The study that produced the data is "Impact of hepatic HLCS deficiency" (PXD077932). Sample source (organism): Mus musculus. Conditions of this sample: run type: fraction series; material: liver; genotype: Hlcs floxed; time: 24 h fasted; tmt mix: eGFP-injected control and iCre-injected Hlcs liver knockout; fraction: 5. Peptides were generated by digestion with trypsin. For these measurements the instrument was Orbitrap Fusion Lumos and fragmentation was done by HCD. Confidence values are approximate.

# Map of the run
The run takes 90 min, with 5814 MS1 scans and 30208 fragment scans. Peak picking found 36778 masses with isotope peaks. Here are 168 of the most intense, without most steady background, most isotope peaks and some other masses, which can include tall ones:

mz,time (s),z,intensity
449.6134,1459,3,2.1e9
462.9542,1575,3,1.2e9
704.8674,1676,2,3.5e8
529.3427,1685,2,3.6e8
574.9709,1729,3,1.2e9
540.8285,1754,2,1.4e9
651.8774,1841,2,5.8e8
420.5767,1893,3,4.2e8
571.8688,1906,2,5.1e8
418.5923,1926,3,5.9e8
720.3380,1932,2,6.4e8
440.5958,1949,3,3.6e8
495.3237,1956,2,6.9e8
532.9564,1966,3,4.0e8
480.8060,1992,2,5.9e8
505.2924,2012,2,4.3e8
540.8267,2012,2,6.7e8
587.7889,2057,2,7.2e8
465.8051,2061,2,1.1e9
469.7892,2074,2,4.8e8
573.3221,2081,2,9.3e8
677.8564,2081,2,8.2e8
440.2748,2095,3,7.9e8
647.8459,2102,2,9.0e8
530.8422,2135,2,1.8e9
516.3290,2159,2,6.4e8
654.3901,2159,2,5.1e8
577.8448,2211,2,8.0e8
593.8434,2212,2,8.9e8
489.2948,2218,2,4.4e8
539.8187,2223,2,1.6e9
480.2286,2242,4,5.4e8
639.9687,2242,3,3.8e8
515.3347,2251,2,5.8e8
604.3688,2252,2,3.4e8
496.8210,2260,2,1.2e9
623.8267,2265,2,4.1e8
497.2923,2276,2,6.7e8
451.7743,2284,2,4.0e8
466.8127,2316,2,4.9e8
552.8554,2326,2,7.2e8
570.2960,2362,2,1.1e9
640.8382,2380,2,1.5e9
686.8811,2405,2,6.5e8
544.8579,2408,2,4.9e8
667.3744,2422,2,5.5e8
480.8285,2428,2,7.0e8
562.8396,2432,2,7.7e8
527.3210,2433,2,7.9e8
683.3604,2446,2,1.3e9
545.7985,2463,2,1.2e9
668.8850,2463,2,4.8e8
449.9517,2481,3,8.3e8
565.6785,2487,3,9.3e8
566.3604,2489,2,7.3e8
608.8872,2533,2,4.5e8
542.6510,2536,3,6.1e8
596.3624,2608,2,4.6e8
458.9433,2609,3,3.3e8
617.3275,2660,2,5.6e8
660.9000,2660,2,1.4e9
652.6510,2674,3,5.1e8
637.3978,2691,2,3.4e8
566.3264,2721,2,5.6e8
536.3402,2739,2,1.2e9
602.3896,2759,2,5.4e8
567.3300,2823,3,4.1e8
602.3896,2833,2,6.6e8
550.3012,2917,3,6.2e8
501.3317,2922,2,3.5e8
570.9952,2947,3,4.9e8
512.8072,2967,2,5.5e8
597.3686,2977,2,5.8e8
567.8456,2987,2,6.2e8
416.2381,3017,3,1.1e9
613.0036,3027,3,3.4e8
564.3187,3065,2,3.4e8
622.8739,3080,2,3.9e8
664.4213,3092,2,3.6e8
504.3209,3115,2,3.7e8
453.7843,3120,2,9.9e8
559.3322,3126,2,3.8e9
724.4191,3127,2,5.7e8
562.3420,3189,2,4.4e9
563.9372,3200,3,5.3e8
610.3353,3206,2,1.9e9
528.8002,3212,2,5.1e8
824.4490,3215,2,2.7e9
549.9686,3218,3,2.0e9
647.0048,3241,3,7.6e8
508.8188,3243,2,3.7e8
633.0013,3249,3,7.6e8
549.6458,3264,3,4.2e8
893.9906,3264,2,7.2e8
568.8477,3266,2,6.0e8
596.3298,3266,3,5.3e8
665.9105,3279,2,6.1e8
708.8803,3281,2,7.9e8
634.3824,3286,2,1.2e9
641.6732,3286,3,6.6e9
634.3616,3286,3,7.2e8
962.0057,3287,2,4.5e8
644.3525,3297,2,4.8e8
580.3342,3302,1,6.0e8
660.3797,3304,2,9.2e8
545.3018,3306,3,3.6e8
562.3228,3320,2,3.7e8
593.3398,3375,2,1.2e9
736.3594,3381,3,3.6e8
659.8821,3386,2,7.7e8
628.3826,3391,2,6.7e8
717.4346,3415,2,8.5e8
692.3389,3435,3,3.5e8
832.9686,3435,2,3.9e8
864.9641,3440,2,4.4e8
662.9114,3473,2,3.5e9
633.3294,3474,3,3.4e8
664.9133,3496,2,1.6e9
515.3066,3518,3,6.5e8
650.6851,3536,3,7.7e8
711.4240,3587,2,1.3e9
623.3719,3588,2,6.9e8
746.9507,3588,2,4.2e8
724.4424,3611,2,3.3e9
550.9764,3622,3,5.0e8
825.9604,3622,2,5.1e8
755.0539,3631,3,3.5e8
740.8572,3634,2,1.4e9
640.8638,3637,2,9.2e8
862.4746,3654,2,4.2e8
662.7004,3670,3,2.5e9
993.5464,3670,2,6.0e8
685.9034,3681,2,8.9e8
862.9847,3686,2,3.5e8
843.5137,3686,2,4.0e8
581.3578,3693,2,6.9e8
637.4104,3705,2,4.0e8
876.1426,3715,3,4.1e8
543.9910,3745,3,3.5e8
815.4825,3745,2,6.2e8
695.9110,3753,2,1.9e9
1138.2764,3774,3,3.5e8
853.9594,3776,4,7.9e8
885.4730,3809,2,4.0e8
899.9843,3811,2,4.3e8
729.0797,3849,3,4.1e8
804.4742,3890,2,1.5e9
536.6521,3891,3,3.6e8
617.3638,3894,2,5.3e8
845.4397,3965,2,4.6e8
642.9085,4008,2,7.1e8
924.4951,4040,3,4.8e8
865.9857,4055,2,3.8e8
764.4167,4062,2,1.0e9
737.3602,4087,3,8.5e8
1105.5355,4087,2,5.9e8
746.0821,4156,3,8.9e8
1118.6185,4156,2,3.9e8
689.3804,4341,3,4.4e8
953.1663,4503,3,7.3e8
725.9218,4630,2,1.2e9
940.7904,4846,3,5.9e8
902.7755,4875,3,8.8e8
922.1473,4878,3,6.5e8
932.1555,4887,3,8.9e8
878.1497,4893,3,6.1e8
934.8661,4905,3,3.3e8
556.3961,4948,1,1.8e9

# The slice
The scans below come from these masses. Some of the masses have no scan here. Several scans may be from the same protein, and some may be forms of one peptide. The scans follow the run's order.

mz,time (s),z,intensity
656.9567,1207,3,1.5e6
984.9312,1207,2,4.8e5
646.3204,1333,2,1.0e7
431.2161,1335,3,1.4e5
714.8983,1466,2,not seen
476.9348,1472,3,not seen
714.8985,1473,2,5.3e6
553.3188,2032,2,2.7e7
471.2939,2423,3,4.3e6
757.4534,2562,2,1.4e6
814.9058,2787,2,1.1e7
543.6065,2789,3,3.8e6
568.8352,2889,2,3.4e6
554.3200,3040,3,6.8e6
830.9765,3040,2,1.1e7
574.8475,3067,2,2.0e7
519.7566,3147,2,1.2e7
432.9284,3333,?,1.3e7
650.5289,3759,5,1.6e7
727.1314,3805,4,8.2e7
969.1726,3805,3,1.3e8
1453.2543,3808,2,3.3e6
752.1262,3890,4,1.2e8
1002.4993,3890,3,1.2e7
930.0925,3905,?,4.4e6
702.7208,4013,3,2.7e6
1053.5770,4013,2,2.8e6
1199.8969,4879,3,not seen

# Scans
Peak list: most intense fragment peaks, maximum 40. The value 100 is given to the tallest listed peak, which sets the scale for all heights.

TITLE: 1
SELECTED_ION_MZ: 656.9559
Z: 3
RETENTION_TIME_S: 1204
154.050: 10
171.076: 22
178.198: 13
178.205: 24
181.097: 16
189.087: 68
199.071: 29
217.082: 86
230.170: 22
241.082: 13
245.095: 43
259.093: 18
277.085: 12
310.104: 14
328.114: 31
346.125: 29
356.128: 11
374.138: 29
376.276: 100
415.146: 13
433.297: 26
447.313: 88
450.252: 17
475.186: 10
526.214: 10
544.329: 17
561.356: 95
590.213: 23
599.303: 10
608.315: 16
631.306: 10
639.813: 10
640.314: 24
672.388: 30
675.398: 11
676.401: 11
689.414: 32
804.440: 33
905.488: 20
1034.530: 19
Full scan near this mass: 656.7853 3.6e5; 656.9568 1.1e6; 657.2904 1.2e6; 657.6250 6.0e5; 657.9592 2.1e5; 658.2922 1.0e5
Top candidate: SEESEEPM(ox)ETDQNAK(tmt) - probable
Protein: Heat shock 70 kDa protein 4 (Hspa4, Q61316)
Assigned peaks:
* 189.087 = a2
* 199.071 = b2-H2O
* 217.082 = b2
* 230.170 = whole tag
* 241.082 = internal EE-H2O
* 245.095 = internal PM(ox)
* 259.093 = internal EE
* 277.085 = internal M(ox)E
* 328.114 = b3-H2O
* 346.125 = b3
* 356.128 = internal EPM(ox)-H2O
* 374.138 = internal EPM(ox)
* 376.276 = y1
* 415.146 = b4-H2O
* 447.313 = y2
* 475.186 = internal PM(ox)ET
* 544.329 = y3-NH3
* 561.356 = y3
* 590.213 = internal PM(ox)ETD
* 631.306 = y9-NH3 2+
* 639.813 = y9 2+
* 672.388 = y4-NH3
* 689.414 = y4
* 804.440 = y5
* 905.488 = y6
* 1034.530 = y7

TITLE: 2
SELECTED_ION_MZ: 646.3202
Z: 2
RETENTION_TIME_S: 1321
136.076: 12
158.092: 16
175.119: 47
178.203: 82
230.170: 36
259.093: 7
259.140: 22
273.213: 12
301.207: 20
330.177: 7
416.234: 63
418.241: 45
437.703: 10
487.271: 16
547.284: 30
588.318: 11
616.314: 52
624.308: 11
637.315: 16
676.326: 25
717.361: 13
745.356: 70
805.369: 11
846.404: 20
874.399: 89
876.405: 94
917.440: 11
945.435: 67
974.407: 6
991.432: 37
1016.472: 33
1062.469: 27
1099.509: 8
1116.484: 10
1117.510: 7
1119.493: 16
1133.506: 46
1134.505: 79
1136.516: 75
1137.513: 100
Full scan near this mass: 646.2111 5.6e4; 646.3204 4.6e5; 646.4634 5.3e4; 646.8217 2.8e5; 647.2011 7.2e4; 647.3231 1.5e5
Top candidate: (tmt)-ADAEEEAATR - confident
Protein: Cytoplasmic dynein 1 intermediate chain 2 (Dync1i2, O88487)
Assigned peaks:
* 158.092 = y1-NH3
* 175.119 = y1
* 230.170 = whole tag
* 259.093 = internal EE
* 259.140 = y2-NH3
* 273.213 = a1
* 301.207 = b1
* 330.177 = y3-NH3
* 416.234 = b2
* 418.241 = y4
* 487.271 = b3
* 547.284 = y5
* 588.318 = a4
* 616.314 = b4
* 637.315 = parent-H2O 2+
* 676.326 = y6
* 717.361 = a5
* 745.356 = b5
* 805.369 = y7
* 846.404 = a6
* 874.399 = b6
* 876.405 = y8
* 917.440 = a7
* 945.435 = b7
* 974.407 = y9-NH3
* 991.432 = y9
* 1016.472 = b8
* 1099.509 = b9-H2O

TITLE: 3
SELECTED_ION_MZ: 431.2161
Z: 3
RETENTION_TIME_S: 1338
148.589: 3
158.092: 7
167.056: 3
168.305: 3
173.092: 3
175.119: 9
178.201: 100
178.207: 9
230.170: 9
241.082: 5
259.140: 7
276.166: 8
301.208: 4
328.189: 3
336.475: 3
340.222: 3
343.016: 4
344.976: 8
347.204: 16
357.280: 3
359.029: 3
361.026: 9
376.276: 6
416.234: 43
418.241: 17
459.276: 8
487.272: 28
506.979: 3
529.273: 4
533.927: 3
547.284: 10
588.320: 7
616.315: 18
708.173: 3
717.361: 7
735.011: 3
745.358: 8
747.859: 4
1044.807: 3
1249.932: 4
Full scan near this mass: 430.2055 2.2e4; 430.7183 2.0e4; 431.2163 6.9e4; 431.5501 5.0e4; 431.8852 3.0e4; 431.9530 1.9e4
The same neutral mass as scan 2, at another charge and at about the same time. Shared peaks include scan 2's b1, b2, b3, b4, b5, y1, y4 and y5.
Top candidate: (tmt)-ADAEEEAATR - confident
Protein: Cytoplasmic dynein 1 intermediate chain 2 (Dync1i2, O88487)
Assigned peaks:
* 158.092 = y1-NH3
* 173.092 = internal AT
* 175.119 = y1
* 230.170 = whole tag
* 259.140 = y2-NH3
* 276.166 = y2
* 301.208 = b1
* 347.204 = y3
* 416.234 = b2
* 418.241 = y4
* 459.276 = a3
* 487.272 = b3
* 529.273 = y5-H2O
* 547.284 = y5
* 588.320 = a4
* 616.315 = b4
* 717.361 = a5
* 745.358 = b5

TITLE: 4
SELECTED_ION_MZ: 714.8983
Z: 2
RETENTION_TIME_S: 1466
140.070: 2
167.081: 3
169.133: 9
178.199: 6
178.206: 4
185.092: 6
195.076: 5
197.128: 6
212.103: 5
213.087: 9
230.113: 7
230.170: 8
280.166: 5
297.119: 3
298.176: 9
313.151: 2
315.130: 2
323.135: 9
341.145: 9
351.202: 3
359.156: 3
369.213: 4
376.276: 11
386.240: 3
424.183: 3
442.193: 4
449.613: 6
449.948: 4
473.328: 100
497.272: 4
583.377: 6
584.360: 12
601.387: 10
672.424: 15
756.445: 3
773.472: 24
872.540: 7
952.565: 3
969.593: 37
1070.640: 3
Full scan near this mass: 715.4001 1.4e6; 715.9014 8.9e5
Top candidate: ETQTPVTAQPK(tmt) - confident
Protein: Cytoplasmic dynein 1 intermediate chain 2 (Dync1i2, O88487)
Assigned peaks:
* 169.133 = internal PV-CO
* 197.128 = internal PV
* 212.103 = internal TQ-H2O
* 213.087 = b2-H2O
* 230.113 = internal TQ
* 230.170 = whole tag
* 280.166 = internal TPV-H2O
* 298.176 = internal TPV
* 341.145 = b3-H2O
* 359.156 = b3
* 369.213 = internal PVTA
* 376.276 = y1
* 442.193 = b4-H2O
* 473.328 = y2
* 497.272 = internal PVTAQ
* 583.377 = y3-H2O
* 584.360 = y3-NH3
* 601.387 = y3
* 672.424 = y4
* 756.445 = y5-NH3
* 773.472 = y5
* 872.540 = y6
* 952.565 = y7-NH3
* 969.593 = y7
* 1070.640 = y8

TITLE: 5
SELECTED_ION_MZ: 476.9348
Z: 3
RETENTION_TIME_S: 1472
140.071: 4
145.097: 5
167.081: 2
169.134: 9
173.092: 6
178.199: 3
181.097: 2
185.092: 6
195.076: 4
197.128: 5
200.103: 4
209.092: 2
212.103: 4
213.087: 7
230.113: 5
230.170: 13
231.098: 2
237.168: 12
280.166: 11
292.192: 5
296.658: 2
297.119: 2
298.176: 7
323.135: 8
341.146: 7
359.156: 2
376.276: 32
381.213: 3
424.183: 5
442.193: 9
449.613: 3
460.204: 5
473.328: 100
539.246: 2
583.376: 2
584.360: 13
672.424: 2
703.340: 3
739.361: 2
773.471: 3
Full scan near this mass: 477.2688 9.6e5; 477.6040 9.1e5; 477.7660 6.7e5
Same neutral mass as scan 4, at another charge and at about the same time. The peaks in common include scan 4's b3, y1, y2, y4 and y5.
Top candidate: ETQTPVTAQPK(tmt) - confident
Protein: Cytoplasmic dynein 1 intermediate chain 2 (Dync1i2, O88487)
Assigned peaks:
* 145.097 = internal TA-CO
* 169.134 = internal PV-CO
* 173.092 = internal TA
* 197.128 = internal PV
* 200.103 = internal AQ
* 212.103 = internal TQ-H2O
* 213.087 = b2-H2O
* 230.113 = internal TQ
* 230.170 = whole tag
* 231.098 = b2
* 237.168 = y2 2+
* 280.166 = internal TPV-H2O
* 298.176 = internal TPV
* 341.146 = b3-H2O
* 359.156 = b3
* 376.276 = y1
* 442.193 = b4-H2O
* 460.204 = b4
* 473.328 = y2
* 539.246 = b5-H2O
* 583.376 = y3-H2O
* 584.360 = y3-NH3
* 672.424 = y4
* 739.361 = b7-H2O
* 773.471 = y5

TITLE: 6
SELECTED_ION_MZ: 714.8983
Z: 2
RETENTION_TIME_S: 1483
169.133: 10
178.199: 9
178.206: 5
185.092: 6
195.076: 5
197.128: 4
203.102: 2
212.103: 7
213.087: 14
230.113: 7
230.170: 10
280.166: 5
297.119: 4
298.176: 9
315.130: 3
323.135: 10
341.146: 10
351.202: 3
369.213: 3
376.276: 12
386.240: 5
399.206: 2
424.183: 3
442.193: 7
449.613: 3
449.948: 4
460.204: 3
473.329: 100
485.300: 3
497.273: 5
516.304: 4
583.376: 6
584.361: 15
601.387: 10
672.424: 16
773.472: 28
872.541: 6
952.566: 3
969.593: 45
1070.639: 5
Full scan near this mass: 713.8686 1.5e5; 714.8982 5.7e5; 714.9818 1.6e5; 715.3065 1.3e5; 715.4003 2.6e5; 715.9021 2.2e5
Same precursor as scan 4 and at about the same time. Shared peaks include scan 4's y1, y2, y3, y4, y5, y6, y7 and y8.
Top candidate: ETQTPVTAQPK(tmt) - confident
Protein: Cytoplasmic dynein 1 intermediate chain 2 (Dync1i2, O88487)
Assigned peaks:
* 169.133 = internal PV-CO
* 197.128 = internal PV
* 203.102 = a2
* 212.103 = internal TQ-H2O
* 213.087 = b2-H2O
* 230.113 = internal TQ
* 230.170 = whole tag
* 280.166 = internal TPV-H2O
* 298.176 = internal TPV
* 341.146 = b3-H2O
* 369.213 = internal PVTA
* 376.276 = y1
* 442.193 = b4-H2O
* 460.204 = b4
* 473.329 = y2
* 485.300 = y7 2+
* 497.273 = internal PVTAQ
* 583.376 = y3-H2O
* 584.361 = y3-NH3
* 601.387 = y3
* 672.424 = y4
* 773.472 = y5
* 872.541 = y6
* 952.566 = y7-NH3
* 969.593 = y7
* 1070.639 = y8

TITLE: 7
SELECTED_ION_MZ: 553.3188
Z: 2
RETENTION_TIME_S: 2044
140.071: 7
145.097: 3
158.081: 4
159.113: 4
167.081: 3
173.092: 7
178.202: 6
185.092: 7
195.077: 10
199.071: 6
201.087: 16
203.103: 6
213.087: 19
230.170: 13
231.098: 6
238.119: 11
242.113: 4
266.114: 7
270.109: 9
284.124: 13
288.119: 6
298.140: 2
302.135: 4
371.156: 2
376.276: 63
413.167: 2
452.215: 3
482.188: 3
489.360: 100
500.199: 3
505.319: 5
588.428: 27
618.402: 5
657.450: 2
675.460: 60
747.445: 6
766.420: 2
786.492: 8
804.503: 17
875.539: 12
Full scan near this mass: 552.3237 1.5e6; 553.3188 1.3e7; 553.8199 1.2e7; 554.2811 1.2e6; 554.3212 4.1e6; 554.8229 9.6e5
Top candidate: ETAESVLK(tmt) - confident
Protein: Heat shock 70 kDa protein 4 (Hspa4, Q61316)
Assigned peaks:
* 145.097 = internal TA-CO
* 173.092 = internal TA
* 201.087 = internal AE
* 203.103 = a2
* 213.087 = b2-H2O
* 230.170 = whole tag
* 231.098 = b2
* 270.109 = internal AES-H2O
* 284.124 = b3-H2O
* 288.119 = internal AES
* 302.135 = b3
* 376.276 = y1
* 413.167 = b4-H2O
* 489.360 = y2
* 500.199 = b5-H2O
* 588.428 = y3
* 657.450 = y4-H2O
* 675.460 = y4
* 786.492 = y5-H2O
* 804.503 = y5
* 875.539 = y6

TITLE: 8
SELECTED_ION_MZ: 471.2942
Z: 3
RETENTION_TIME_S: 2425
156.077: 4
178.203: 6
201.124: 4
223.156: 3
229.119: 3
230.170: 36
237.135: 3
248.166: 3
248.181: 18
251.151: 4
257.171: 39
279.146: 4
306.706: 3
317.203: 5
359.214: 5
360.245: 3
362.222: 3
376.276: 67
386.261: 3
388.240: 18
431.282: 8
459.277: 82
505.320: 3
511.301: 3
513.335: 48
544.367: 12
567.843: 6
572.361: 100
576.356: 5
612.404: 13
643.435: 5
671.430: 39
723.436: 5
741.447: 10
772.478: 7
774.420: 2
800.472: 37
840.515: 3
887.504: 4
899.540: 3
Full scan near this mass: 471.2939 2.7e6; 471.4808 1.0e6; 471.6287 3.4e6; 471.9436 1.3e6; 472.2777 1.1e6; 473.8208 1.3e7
Top candidate: (tmt)-SAALVEVHK(tmt) - confident
Protein: Heat shock 70 kDa protein 4 (Hspa4, Q61316)
Assigned peaks:
* 201.124 = internal VE-CO
* 229.119 = internal VE
* 230.170 = whole tag
* 237.135 = internal VH
* 257.171 = y2 2+
* 306.706 = y3 2+
* 317.203 = b1
* 360.245 = a2
* 362.222 = y4-H2O 2+
* 376.276 = y1
* 388.240 = b2
* 431.282 = a3
* 459.277 = b3
* 513.335 = y2
* 544.367 = a4
* 572.361 = b4
* 612.404 = y3
* 643.435 = a5
* 671.430 = b5
* 723.436 = y4-H2O
* 741.447 = y4
* 772.478 = a6
* 800.472 = b6
* 840.515 = y5
* 899.540 = b7

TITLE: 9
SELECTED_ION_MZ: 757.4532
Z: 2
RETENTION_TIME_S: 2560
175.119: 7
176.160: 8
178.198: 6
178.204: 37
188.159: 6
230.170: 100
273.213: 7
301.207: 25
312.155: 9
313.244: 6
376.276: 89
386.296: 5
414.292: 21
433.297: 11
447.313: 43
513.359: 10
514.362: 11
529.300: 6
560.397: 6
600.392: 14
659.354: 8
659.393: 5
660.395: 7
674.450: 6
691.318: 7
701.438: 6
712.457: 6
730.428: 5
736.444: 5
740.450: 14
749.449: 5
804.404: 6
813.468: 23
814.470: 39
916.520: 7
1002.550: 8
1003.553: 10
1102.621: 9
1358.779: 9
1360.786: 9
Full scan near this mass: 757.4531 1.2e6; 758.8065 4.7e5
Top candidate: (tmt)-AIVSTPGPEGK(tmt) - confident
Protein: Collagen alpha-1(XVIII) chain (Col18a1, P39061)
Assigned peaks:
* 230.170 = whole tag
* 273.213 = a1
* 301.207 = b1
* 376.276 = y1
* 386.296 = a2
* 414.292 = b2
* 433.297 = y2
* 513.359 = b3
* 600.392 = b4
* 659.393 = y4
* 701.438 = b5
* 813.468 = y6

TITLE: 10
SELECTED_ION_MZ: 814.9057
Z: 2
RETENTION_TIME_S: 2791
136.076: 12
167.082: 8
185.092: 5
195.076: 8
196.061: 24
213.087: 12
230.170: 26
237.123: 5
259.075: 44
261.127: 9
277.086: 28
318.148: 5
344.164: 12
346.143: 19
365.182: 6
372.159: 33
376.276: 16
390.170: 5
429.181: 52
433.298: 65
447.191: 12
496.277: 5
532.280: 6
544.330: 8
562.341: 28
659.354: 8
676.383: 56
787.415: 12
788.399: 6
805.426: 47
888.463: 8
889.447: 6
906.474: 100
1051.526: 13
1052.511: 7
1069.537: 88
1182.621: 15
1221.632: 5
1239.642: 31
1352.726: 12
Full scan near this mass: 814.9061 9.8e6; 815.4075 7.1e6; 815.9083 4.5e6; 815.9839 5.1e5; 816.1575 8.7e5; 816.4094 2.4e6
Top candidate: EM(ox)LGLYTENEGK(tmt) - confident
Protein: a variant or close relative of Heat shock 70 kDa protein 4 (Hspa4, Q61316)
Assigned peaks:
* 136.076 = immonium Y
* 213.087 = b2-CH4SO
* 230.170 = whole tag
* 259.075 = b2-H2O
* 261.127 = internal M(ox)L
* 277.086 = b2
* 318.148 = internal M(ox)LG
* 372.159 = b3-H2O
* 376.276 = y1
* 390.170 = b3
* 429.181 = b4-H2O
* 433.298 = y2
* 447.191 = b4
* 496.277 = b5-CH4SO
* 544.330 = y3-H2O
* 562.341 = y3
* 659.354 = y4-NH3
* 676.383 = y4
* 787.415 = y5-H2O
* 788.399 = y5-NH3
* 805.426 = y5
* 888.463 = y6-H2O
* 889.447 = y6-NH3
* 906.474 = y6
* 1051.526 = y7-H2O
* 1052.511 = y7-NH3
* 1069.537 = y7
* 1182.621 = y8
* 1221.632 = y9-H2O
* 1239.642 = y9
* 1352.726 = y10

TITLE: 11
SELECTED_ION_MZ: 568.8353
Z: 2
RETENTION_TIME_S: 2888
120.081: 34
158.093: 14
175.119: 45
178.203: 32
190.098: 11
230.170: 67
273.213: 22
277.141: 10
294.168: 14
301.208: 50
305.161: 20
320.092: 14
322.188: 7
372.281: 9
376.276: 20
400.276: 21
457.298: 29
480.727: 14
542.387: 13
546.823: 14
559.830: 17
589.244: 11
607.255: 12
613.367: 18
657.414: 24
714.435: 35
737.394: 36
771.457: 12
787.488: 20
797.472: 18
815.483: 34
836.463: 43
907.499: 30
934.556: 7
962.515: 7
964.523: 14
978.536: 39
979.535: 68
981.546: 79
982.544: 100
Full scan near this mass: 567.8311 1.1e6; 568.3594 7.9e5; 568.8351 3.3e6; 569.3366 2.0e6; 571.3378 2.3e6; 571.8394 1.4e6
Top candidate: (tmt)-AVGLSGTFR - confident
Protein: Collagen alpha-1(XVIII) chain (Col18a1, P39061)
Assigned peaks:
* 120.081 = immonium F
* 158.093 = y1-NH3
* 175.119 = y1
* 230.170 = whole tag
* 273.213 = a1
* 301.208 = b1
* 305.161 = y2-NH3
* 322.188 = y2
* 372.281 = a2
* 400.276 = b2
* 457.298 = b3
* 559.830 = parent-H2O 2+
* 657.414 = b5
* 714.435 = b6
* 737.394 = y7
* 787.488 = a7
* 797.472 = b7-H2O
* 815.483 = b7
* 836.463 = y8

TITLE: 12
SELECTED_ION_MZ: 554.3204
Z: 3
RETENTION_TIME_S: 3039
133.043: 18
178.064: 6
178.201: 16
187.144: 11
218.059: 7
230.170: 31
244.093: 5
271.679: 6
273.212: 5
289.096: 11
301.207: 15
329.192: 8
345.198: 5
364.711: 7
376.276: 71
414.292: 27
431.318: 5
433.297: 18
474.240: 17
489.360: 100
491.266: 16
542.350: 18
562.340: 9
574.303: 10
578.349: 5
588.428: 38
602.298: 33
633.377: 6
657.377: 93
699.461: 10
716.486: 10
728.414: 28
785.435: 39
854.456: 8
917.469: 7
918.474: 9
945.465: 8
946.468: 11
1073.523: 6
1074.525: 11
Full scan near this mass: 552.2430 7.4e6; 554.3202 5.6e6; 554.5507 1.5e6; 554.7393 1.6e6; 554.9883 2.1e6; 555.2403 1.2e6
Top candidate: (tmt)-AIQDAGC(cam)QVLK(tmt) - confident
Protein: Indolethylamine N-methyltransferase (Inmt, P40936)
Assigned peaks:
* 133.043 = immonium C(cam)
* 218.059 = internal GC(cam)
* 230.170 = whole tag
* 244.093 = internal QD
* 273.212 = a1
* 289.096 = internal C(cam)Q
* 301.207 = b1
* 376.276 = y1
* 414.292 = b2
* 489.360 = y2
* 542.350 = b3
* 588.428 = y3
* 657.377 = b4
* 699.461 = y4-NH3
* 716.486 = y4
* 728.414 = b5
* 785.435 = b6
* 917.469 = a7
* 945.465 = b7
* 1073.523 = b8

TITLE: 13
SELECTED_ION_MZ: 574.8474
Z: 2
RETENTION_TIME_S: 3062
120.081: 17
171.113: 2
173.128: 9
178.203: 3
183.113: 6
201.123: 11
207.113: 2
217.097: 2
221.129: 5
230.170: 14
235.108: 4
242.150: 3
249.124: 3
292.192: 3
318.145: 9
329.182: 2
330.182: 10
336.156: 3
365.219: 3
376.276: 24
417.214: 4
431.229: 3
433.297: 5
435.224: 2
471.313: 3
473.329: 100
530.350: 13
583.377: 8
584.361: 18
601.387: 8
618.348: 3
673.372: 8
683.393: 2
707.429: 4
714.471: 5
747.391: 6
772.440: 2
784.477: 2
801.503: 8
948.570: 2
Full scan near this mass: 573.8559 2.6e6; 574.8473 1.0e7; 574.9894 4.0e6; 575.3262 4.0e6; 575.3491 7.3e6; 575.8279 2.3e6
Top candidate: VTFSLQPK(tmt) - confident
Protein: von Willebrand factor A domain-containing protein 5A (Vwa5a, Q99KC8)
Assigned peaks:
* 120.081 = immonium F
* 173.128 = a2
* 183.113 = b2-H2O
* 201.123 = b2
* 207.113 = internal FS-CO
* 217.097 = internal FS-H2O
* 221.129 = internal TF-CO
* 230.170 = whole tag
* 235.108 = internal FS
* 242.150 = internal LQ
* 249.124 = internal TF
* 318.145 = internal TFS-H2O
* 329.182 = internal SLQ
* 330.182 = b3-H2O
* 336.156 = internal TFS
* 376.276 = y1
* 417.214 = b4-H2O
* 435.224 = b4
* 473.329 = y2
* 583.377 = y3-H2O
* 584.361 = y3-NH3
* 601.387 = y3
* 714.471 = y4
* 784.477 = y5-NH3
* 801.503 = y5
* 948.570 = y6

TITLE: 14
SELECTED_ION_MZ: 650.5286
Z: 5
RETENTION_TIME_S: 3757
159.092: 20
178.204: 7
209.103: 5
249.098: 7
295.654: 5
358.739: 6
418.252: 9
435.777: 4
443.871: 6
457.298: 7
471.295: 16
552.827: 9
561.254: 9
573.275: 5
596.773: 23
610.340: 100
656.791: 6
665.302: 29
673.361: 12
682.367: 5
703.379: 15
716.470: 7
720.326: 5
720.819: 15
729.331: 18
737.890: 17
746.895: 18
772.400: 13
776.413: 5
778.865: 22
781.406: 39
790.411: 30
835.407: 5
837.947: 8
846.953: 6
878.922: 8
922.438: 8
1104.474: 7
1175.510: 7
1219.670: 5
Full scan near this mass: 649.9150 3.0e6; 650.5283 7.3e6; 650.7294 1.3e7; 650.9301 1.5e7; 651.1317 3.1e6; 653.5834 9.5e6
Top candidate: (tmt)-K(tmt)EPGAYDWSSIVQHAC(cam)ELEGDRSR - confident
Protein: Indolethylamine N-methyltransferase (Inmt, P40936)
Assigned peaks:
* 159.092 = immonium W
* 209.103 = internal HA
* 295.654 = y5 2+
* 358.739 = b2 2+
* 418.252 = y3
* 435.777 = b4 2+
* 443.871 = y11 3+
* 471.295 = b5 2+
* 552.827 = b6 2+
* 561.254 = y9 2+
* 573.275 = y5-NH3
* 596.773 = y10 2+
* 610.340 = b7 2+
* 656.791 = y11-NH3 2+
* 665.302 = y11 2+
* 703.379 = b8 2+
* 716.470 = b2
* 720.326 = y12-H2O 2+
* 720.819 = y12-NH3 2+
* 729.331 = y12 2+
* 737.890 = b9-H2O 2+
* 746.895 = b9 2+
* 778.865 = y13 2+
* 781.406 = b10-H2O 2+
* 790.411 = b10 2+
* 835.407 = y14 2+
* 837.947 = b11-H2O 2+
* 846.953 = b11 2+
* 878.922 = y15 2+
* 922.438 = y16 2+
* 1104.474 = y9-NH3
* 1175.510 = y10-NH3
* 1219.670 = b7

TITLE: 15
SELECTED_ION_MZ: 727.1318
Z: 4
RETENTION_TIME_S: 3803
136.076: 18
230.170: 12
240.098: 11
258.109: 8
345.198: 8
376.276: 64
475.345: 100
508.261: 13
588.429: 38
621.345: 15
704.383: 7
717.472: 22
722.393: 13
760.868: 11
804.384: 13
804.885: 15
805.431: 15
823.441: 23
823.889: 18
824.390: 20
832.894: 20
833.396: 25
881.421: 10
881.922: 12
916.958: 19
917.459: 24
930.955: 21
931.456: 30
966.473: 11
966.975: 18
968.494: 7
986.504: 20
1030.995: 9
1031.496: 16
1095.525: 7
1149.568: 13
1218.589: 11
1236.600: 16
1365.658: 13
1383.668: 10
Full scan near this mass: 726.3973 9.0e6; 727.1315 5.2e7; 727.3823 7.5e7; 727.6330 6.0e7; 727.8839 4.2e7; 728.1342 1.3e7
Top candidate: (tmt)-DYLTTYYSFHSGPVAEQEIVK(tmt) - confident
Protein: Indolethylamine N-methyltransferase (Inmt, P40936)
Assigned peaks:
* 136.076 = immonium Y
* 230.170 = whole tag
* 240.098 = internal EQ-H2O
* 258.109 = internal EQ
* 345.198 = b1
* 376.276 = y1
* 475.345 = y2
* 508.261 = b2
* 588.429 = y3
* 621.345 = b3
* 704.383 = b4-H2O
* 717.472 = y4
* 722.393 = b4
* 760.868 = b10 2+
* 804.384 = b11 2+
* 804.885 = b11 2+ M+1
* 805.431 = b5-H2O
* 823.441 = b5
* 823.889 = b12-H2O 2+
* 824.390 = b12-H2O 2+ M+1
* 832.894 = b12 2+
* 833.396 = b12 2+ M+1
* 881.421 = b13 2+
* 881.922 = b13 2+ M+1
* 930.955 = b14 2+
* 931.456 = b14 2+ M+1
* 966.473 = b15 2+
* 966.975 = b15 2+ M+1
* 968.494 = b6-H2O
* 986.504 = b6
* 1030.995 = b16 2+
* 1031.496 = b16 2+ M+1
* 1149.568 = b7
* 1218.589 = b8-H2O
* 1236.600 = b8
* 1365.658 = b9-H2O
* 1383.668 = b9

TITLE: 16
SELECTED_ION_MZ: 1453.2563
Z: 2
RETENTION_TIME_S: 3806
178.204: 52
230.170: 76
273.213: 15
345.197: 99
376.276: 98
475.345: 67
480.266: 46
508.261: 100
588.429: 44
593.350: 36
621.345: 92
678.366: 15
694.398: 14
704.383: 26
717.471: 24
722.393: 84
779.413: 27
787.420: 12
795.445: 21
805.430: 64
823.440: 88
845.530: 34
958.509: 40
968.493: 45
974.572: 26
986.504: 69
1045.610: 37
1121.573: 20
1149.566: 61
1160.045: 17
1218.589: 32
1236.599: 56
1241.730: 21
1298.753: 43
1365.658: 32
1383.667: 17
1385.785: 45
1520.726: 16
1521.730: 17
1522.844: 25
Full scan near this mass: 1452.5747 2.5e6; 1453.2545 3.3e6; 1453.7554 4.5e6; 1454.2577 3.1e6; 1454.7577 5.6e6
The same neutral mass as scan 15, in a different charge state and at about the same time. Shared peaks include scan 15's b6, b7, b8, b9, y1, y2, y3 and y4.
Top candidate: (tmt)-DYLTTYYSFHSGPVAEQEIVK(tmt) - confident
Protein: Indolethylamine N-methyltransferase (Inmt, P40936)
Assigned peaks:
* 230.170 = whole tag
* 345.197 = b1
* 376.276 = y1
* 475.345 = y2
* 480.266 = a2
* 508.261 = b2
* 588.429 = y3
* 593.350 = a3
* 621.345 = b3
* 694.398 = a4
* 704.383 = b4-H2O
* 717.471 = y4
* 722.393 = b4
* 795.445 = a5
* 805.430 = b5-H2O
* 823.440 = b5
* 845.530 = y5
* 958.509 = a6
* 968.493 = b6-H2O
* 974.572 = y6
* 986.504 = b6
* 1045.610 = y7
* 1121.573 = a7
* 1149.566 = b7
* 1218.589 = b8-H2O
* 1236.599 = b8
* 1241.730 = y9
* 1298.753 = y10
* 1365.658 = b9-H2O
* 1383.667 = b9
* 1385.785 = y11
* 1520.726 = b10
* 1521.730 = b10 M+1
* 1522.844 = y12

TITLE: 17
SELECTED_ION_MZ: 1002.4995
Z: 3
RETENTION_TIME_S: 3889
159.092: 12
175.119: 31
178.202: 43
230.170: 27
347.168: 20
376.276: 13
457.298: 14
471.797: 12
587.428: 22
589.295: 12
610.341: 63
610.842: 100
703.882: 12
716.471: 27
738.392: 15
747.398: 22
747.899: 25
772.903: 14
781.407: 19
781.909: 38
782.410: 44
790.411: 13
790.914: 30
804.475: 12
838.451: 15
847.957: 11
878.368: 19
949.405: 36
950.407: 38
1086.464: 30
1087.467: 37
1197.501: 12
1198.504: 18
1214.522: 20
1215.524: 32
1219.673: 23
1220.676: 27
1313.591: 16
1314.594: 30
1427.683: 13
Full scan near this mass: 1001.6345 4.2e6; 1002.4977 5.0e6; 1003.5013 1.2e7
Compared with scan 14, the neutral mass is about 243.13 Da lighter. Recurring here: that scan's b2, b7, b7 2+ and b10 2+. Shifted by that mass: that scan's y3 to 175.119 (y1 here).
Top candidate: (tmt)-K(tmt)EPGAYDWSSIVQHAC(cam)ELEGDR - confident
Protein: Indolethylamine N-methyltransferase (Inmt, P40936)
Assigned peaks:
* 159.092 = immonium W
* 175.119 = y1
* 230.170 = whole tag
* 347.168 = y3
* 587.428 = b1
* 589.295 = y5
* 610.341 = b7 2+
* 716.471 = b2
* 781.407 = b10-H2O 2+
* 790.411 = b10 2+
* 878.368 = y7
* 949.405 = y8
* 950.407 = y8 M+1
* 1086.464 = y9
* 1087.467 = y9 M+1
* 1197.501 = y10-NH3
* 1198.504 = y10-NH3 M+1
* 1214.522 = y10
* 1219.673 = b7
* 1220.676 = b7 M+1
* 1313.591 = y11

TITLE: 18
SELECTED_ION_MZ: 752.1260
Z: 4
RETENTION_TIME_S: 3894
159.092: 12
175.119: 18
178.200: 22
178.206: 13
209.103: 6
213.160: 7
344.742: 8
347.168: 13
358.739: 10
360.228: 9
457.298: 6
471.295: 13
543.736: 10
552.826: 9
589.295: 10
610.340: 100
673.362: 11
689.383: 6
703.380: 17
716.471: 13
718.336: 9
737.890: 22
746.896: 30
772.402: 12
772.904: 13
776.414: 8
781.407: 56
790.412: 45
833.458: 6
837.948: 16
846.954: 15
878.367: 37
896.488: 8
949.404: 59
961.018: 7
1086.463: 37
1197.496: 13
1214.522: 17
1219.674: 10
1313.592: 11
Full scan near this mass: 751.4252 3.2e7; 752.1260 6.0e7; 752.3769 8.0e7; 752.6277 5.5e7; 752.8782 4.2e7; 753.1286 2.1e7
The same neutral mass as scan 17, in a different charge state and at about the same time. Recurring here: that scan's y1, y3, y5, y7, y8, y9, y10 and y11.
Top candidate: (tmt)-K(tmt)EPGAYDWSSIVQHAC(cam)ELEGDR - confident
Protein: Indolethylamine N-methyltransferase (Inmt, P40936)
Assigned peaks:
* 159.092 = immonium W
* 175.119 = y1
* 209.103 = internal HA
* 213.160 = internal IV
* 347.168 = y3
* 358.739 = b2 2+
* 471.295 = b5 2+
* 543.736 = y9 2+
* 552.826 = b6 2+
* 589.295 = y5
* 610.340 = b7 2+
* 703.380 = b8 2+
* 716.471 = b2
* 718.336 = y6
* 737.890 = b9-H2O 2+
* 746.896 = b9 2+
* 781.407 = b10-H2O 2+
* 790.412 = b10 2+
* 837.948 = b11-H2O 2+
* 846.954 = b11 2+
* 878.367 = y7
* 896.488 = b12 2+
* 949.404 = y8
* 1086.463 = y9
* 1197.496 = y10-NH3
* 1214.522 = y10
* 1219.674 = b7
* 1313.592 = y11

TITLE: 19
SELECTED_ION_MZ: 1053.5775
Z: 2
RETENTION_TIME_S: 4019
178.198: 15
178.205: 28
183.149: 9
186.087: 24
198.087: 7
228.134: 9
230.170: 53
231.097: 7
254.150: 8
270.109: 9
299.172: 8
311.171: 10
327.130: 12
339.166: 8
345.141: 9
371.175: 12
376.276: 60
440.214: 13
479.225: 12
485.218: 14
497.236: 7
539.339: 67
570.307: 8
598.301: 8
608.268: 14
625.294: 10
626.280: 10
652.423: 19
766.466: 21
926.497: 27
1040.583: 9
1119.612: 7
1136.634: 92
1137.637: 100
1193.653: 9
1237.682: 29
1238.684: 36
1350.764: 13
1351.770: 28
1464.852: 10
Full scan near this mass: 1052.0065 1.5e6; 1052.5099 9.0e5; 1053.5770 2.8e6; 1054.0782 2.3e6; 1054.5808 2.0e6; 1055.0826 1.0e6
Top candidate: ANLGGTEILTPLC(cam)NIYK(tmt) - confident
Protein: von Willebrand factor A domain-containing protein 5A (Vwa5a, Q99KC8)
Assigned peaks:
* 186.087 = b2
* 228.134 = internal NL
* 230.170 = whole tag
* 231.097 = internal TE
* 299.172 = b3
* 339.166 = b4-NH3
* 345.141 = internal GGTE
* 371.175 = internal PLC(cam)
* 376.276 = y1
* 485.218 = internal PLC(cam)N
* 497.236 = b6-NH3
* 539.339 = y2
* 598.301 = internal PLC(cam)NI
* 625.294 = b7-H2O
* 626.280 = b7-NH3
* 652.423 = y3
* 766.466 = y4
* 926.497 = y5
* 1119.612 = y7-NH3
* 1136.634 = y7
* 1137.637 = y7 M+1
* 1237.682 = y8
* 1238.684 = y8 M+1
* 1350.764 = y9

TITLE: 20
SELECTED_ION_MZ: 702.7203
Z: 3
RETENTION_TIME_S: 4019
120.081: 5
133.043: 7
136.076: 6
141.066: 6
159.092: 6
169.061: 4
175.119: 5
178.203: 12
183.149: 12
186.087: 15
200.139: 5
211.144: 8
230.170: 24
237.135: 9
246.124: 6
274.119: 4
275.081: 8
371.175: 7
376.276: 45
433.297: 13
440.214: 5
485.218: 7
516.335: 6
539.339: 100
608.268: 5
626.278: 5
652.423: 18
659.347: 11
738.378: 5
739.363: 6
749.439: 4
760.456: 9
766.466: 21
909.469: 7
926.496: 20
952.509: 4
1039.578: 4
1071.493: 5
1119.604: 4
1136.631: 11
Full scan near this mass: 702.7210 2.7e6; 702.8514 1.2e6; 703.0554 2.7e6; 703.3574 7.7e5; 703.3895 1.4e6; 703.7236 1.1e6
Same neutral mass as scan 19, in a different charge state and at about the same time. Shared peaks include scan 19's b2, y1, y2, y3, y4, y5 and y7.
Top candidate: ANLGGTEILTPLC(cam)NIYK(tmt) - confident
Protein: von Willebrand factor A domain-containing protein 5A (Vwa5a, Q99KC8)
Assigned peaks:
* 133.043 = immonium C(cam)
* 136.076 = immonium Y
* 169.061 = b2-NH3
* 183.149 = internal PL-CO
* 186.087 = b2
* 211.144 = internal PL
* 230.170 = whole tag
* 275.081 = internal C(cam)N
* 371.175 = internal PLC(cam)
* 376.276 = y1
* 485.218 = internal PLC(cam)N
* 539.339 = y2
* 626.278 = b7-NH3
* 652.423 = y3
* 738.378 = b8-H2O
* 739.363 = b8-NH3
* 749.439 = y4-NH3
* 766.466 = y4
* 909.469 = y5-NH3
* 926.496 = y5
* 952.509 = b10-H2O
* 1039.578 = y6
* 1119.604 = y7-NH3
* 1136.631 = y7

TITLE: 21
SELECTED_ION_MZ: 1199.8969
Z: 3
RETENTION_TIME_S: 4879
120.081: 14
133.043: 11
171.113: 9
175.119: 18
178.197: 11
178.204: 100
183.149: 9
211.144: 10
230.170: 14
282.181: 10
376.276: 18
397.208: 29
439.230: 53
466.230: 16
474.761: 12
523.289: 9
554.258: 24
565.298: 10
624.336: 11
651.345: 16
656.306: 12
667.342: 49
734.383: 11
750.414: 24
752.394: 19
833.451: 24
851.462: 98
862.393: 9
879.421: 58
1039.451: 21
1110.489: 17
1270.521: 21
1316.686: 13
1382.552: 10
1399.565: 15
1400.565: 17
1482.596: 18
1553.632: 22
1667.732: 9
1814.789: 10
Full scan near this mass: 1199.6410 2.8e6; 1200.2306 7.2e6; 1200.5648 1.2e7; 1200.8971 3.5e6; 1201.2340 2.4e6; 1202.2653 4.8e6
Top candidate: TPPLGSAQVPLADC(cam)VLTFLAM(ox)EC(cam)AC(cam)PDIDTYR - probable
Protein: Indolethylamine N-methyltransferase (Inmt, P40936)
Assigned peaks:
* 120.081 = immonium F
* 133.043 = immonium C(cam)
* 171.113 = a2
* 175.119 = y1
* 183.149 = internal PL-CO
* 211.144 = internal PL
* 282.181 = internal PLA
* 397.208 = internal PLAD
* 439.230 = y3
* 523.289 = internal PPLGSA
* 554.258 = y4
* 624.336 = b7
* 656.306 = internal PLADC(cam)V
* 667.342 = y5
* 734.383 = b8-H2O
* 752.394 = b8
* 833.451 = b9-H2O
* 851.462 = b9
* 862.393 = y7-NH3
* 879.421 = y7
* 1039.451 = y8
* 1110.489 = y9
* 1270.521 = y10
* 1399.565 = y11
* 1400.565 = y11 M+1
* 1482.596 = y12-CH4SO
* 1553.632 = y13-CH4SO

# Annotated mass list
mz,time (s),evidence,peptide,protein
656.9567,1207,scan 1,SEESEEPM(ox)ETDQNAK(tmt),Hspa4
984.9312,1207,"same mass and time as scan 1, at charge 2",SEESEEPM(ox)ETDQNAK(tmt),Hspa4
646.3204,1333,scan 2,(tmt)-ADAEEEAATR,Dync1i2
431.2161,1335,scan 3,(tmt)-ADAEEEAATR,Dync1i2
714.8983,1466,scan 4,ETQTPVTAQPK(tmt),Dync1i2
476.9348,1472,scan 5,ETQTPVTAQPK(tmt),Dync1i2
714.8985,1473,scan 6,ETQTPVTAQPK(tmt),Dync1i2
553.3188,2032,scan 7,ETAESVLK(tmt),Hspa4
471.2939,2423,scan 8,(tmt)-SAALVEVHK(tmt),Hspa4
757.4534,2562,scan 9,(tmt)-AIVSTPGPEGK(tmt),Col18a1
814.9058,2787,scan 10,EM(ox)LGLYTENEGK(tmt),a variant or close relative of Hspa4
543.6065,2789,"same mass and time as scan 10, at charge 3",EM(ox)LGLYTENEGK(tmt),a variant or close relative of Hspa4
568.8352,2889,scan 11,(tmt)-AVGLSGTFR,Col18a1
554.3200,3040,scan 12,(tmt)-AIQDAGC(cam)QVLK(tmt),Inmt
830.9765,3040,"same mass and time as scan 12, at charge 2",(tmt)-AIQDAGC(cam)QVLK(tmt),Inmt
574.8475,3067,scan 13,VTFSLQPK(tmt),Vwa5a
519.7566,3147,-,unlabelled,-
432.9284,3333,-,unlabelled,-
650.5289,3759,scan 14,(tmt)-K(tmt)EPGAYDWSSIVQHAC(cam)ELEGDRSR,Inmt
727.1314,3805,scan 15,(tmt)-DYLTTYYSFHSGPVAEQEIVK(tmt),Inmt
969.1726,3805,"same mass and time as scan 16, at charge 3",(tmt)-DYLTTYYSFHSGPVAEQEIVK(tmt),Inmt
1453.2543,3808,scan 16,(tmt)-DYLTTYYSFHSGPVAEQEIVK(tmt),Inmt
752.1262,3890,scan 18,(tmt)-K(tmt)EPGAYDWSSIVQHAC(cam)ELEGDR,Inmt
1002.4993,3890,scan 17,(tmt)-K(tmt)EPGAYDWSSIVQHAC(cam)ELEGDR,Inmt
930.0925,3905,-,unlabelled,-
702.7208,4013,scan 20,ANLGGTEILTPLC(cam)NIYK(tmt),Vwa5a
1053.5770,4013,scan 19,ANLGGTEILTPLC(cam)NIYK(tmt),Vwa5a
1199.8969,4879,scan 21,TPPLGSAQVPLADC(cam)VLTFLAM(ox)EC(cam)AC(cam)PDIDTYR,Inmt

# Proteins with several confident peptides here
- Scans 1, 7, 8 and 10: 4 peptides of Heat shock 70 kDa protein 4 (Hspa4, Q61316) or of its close relatives.
- Scans 2, 3, 4, 5 and 6: 2 peptides of Cytoplasmic dynein 1 intermediate chain 2 (Dync1i2, O88487). These scans cover residues 133-143 and 600-609 of its 612 residues.
- Scans 9 and 11: 2 peptides of Collagen alpha-1(XVIII) chain (Col18a1, P39061). These scans cover residues 1157-1167 and 1629-1637 of its 1774 residues.
- Scans 12, 14, 15, 16, 17, 18 and 21: 5 peptides of Indolethylamine N-methyltransferase (Inmt, P40936). These scans cover residues 20-40, 101-124, 147-178 and 225-235 of its 264 residues.
- Scans 13, 19 and 20: 2 peptides of von Willebrand factor A domain-containing protein 5A (Vwa5a, Q99KC8). These scans cover residues 362-378 and 531-538 of its 793 residues.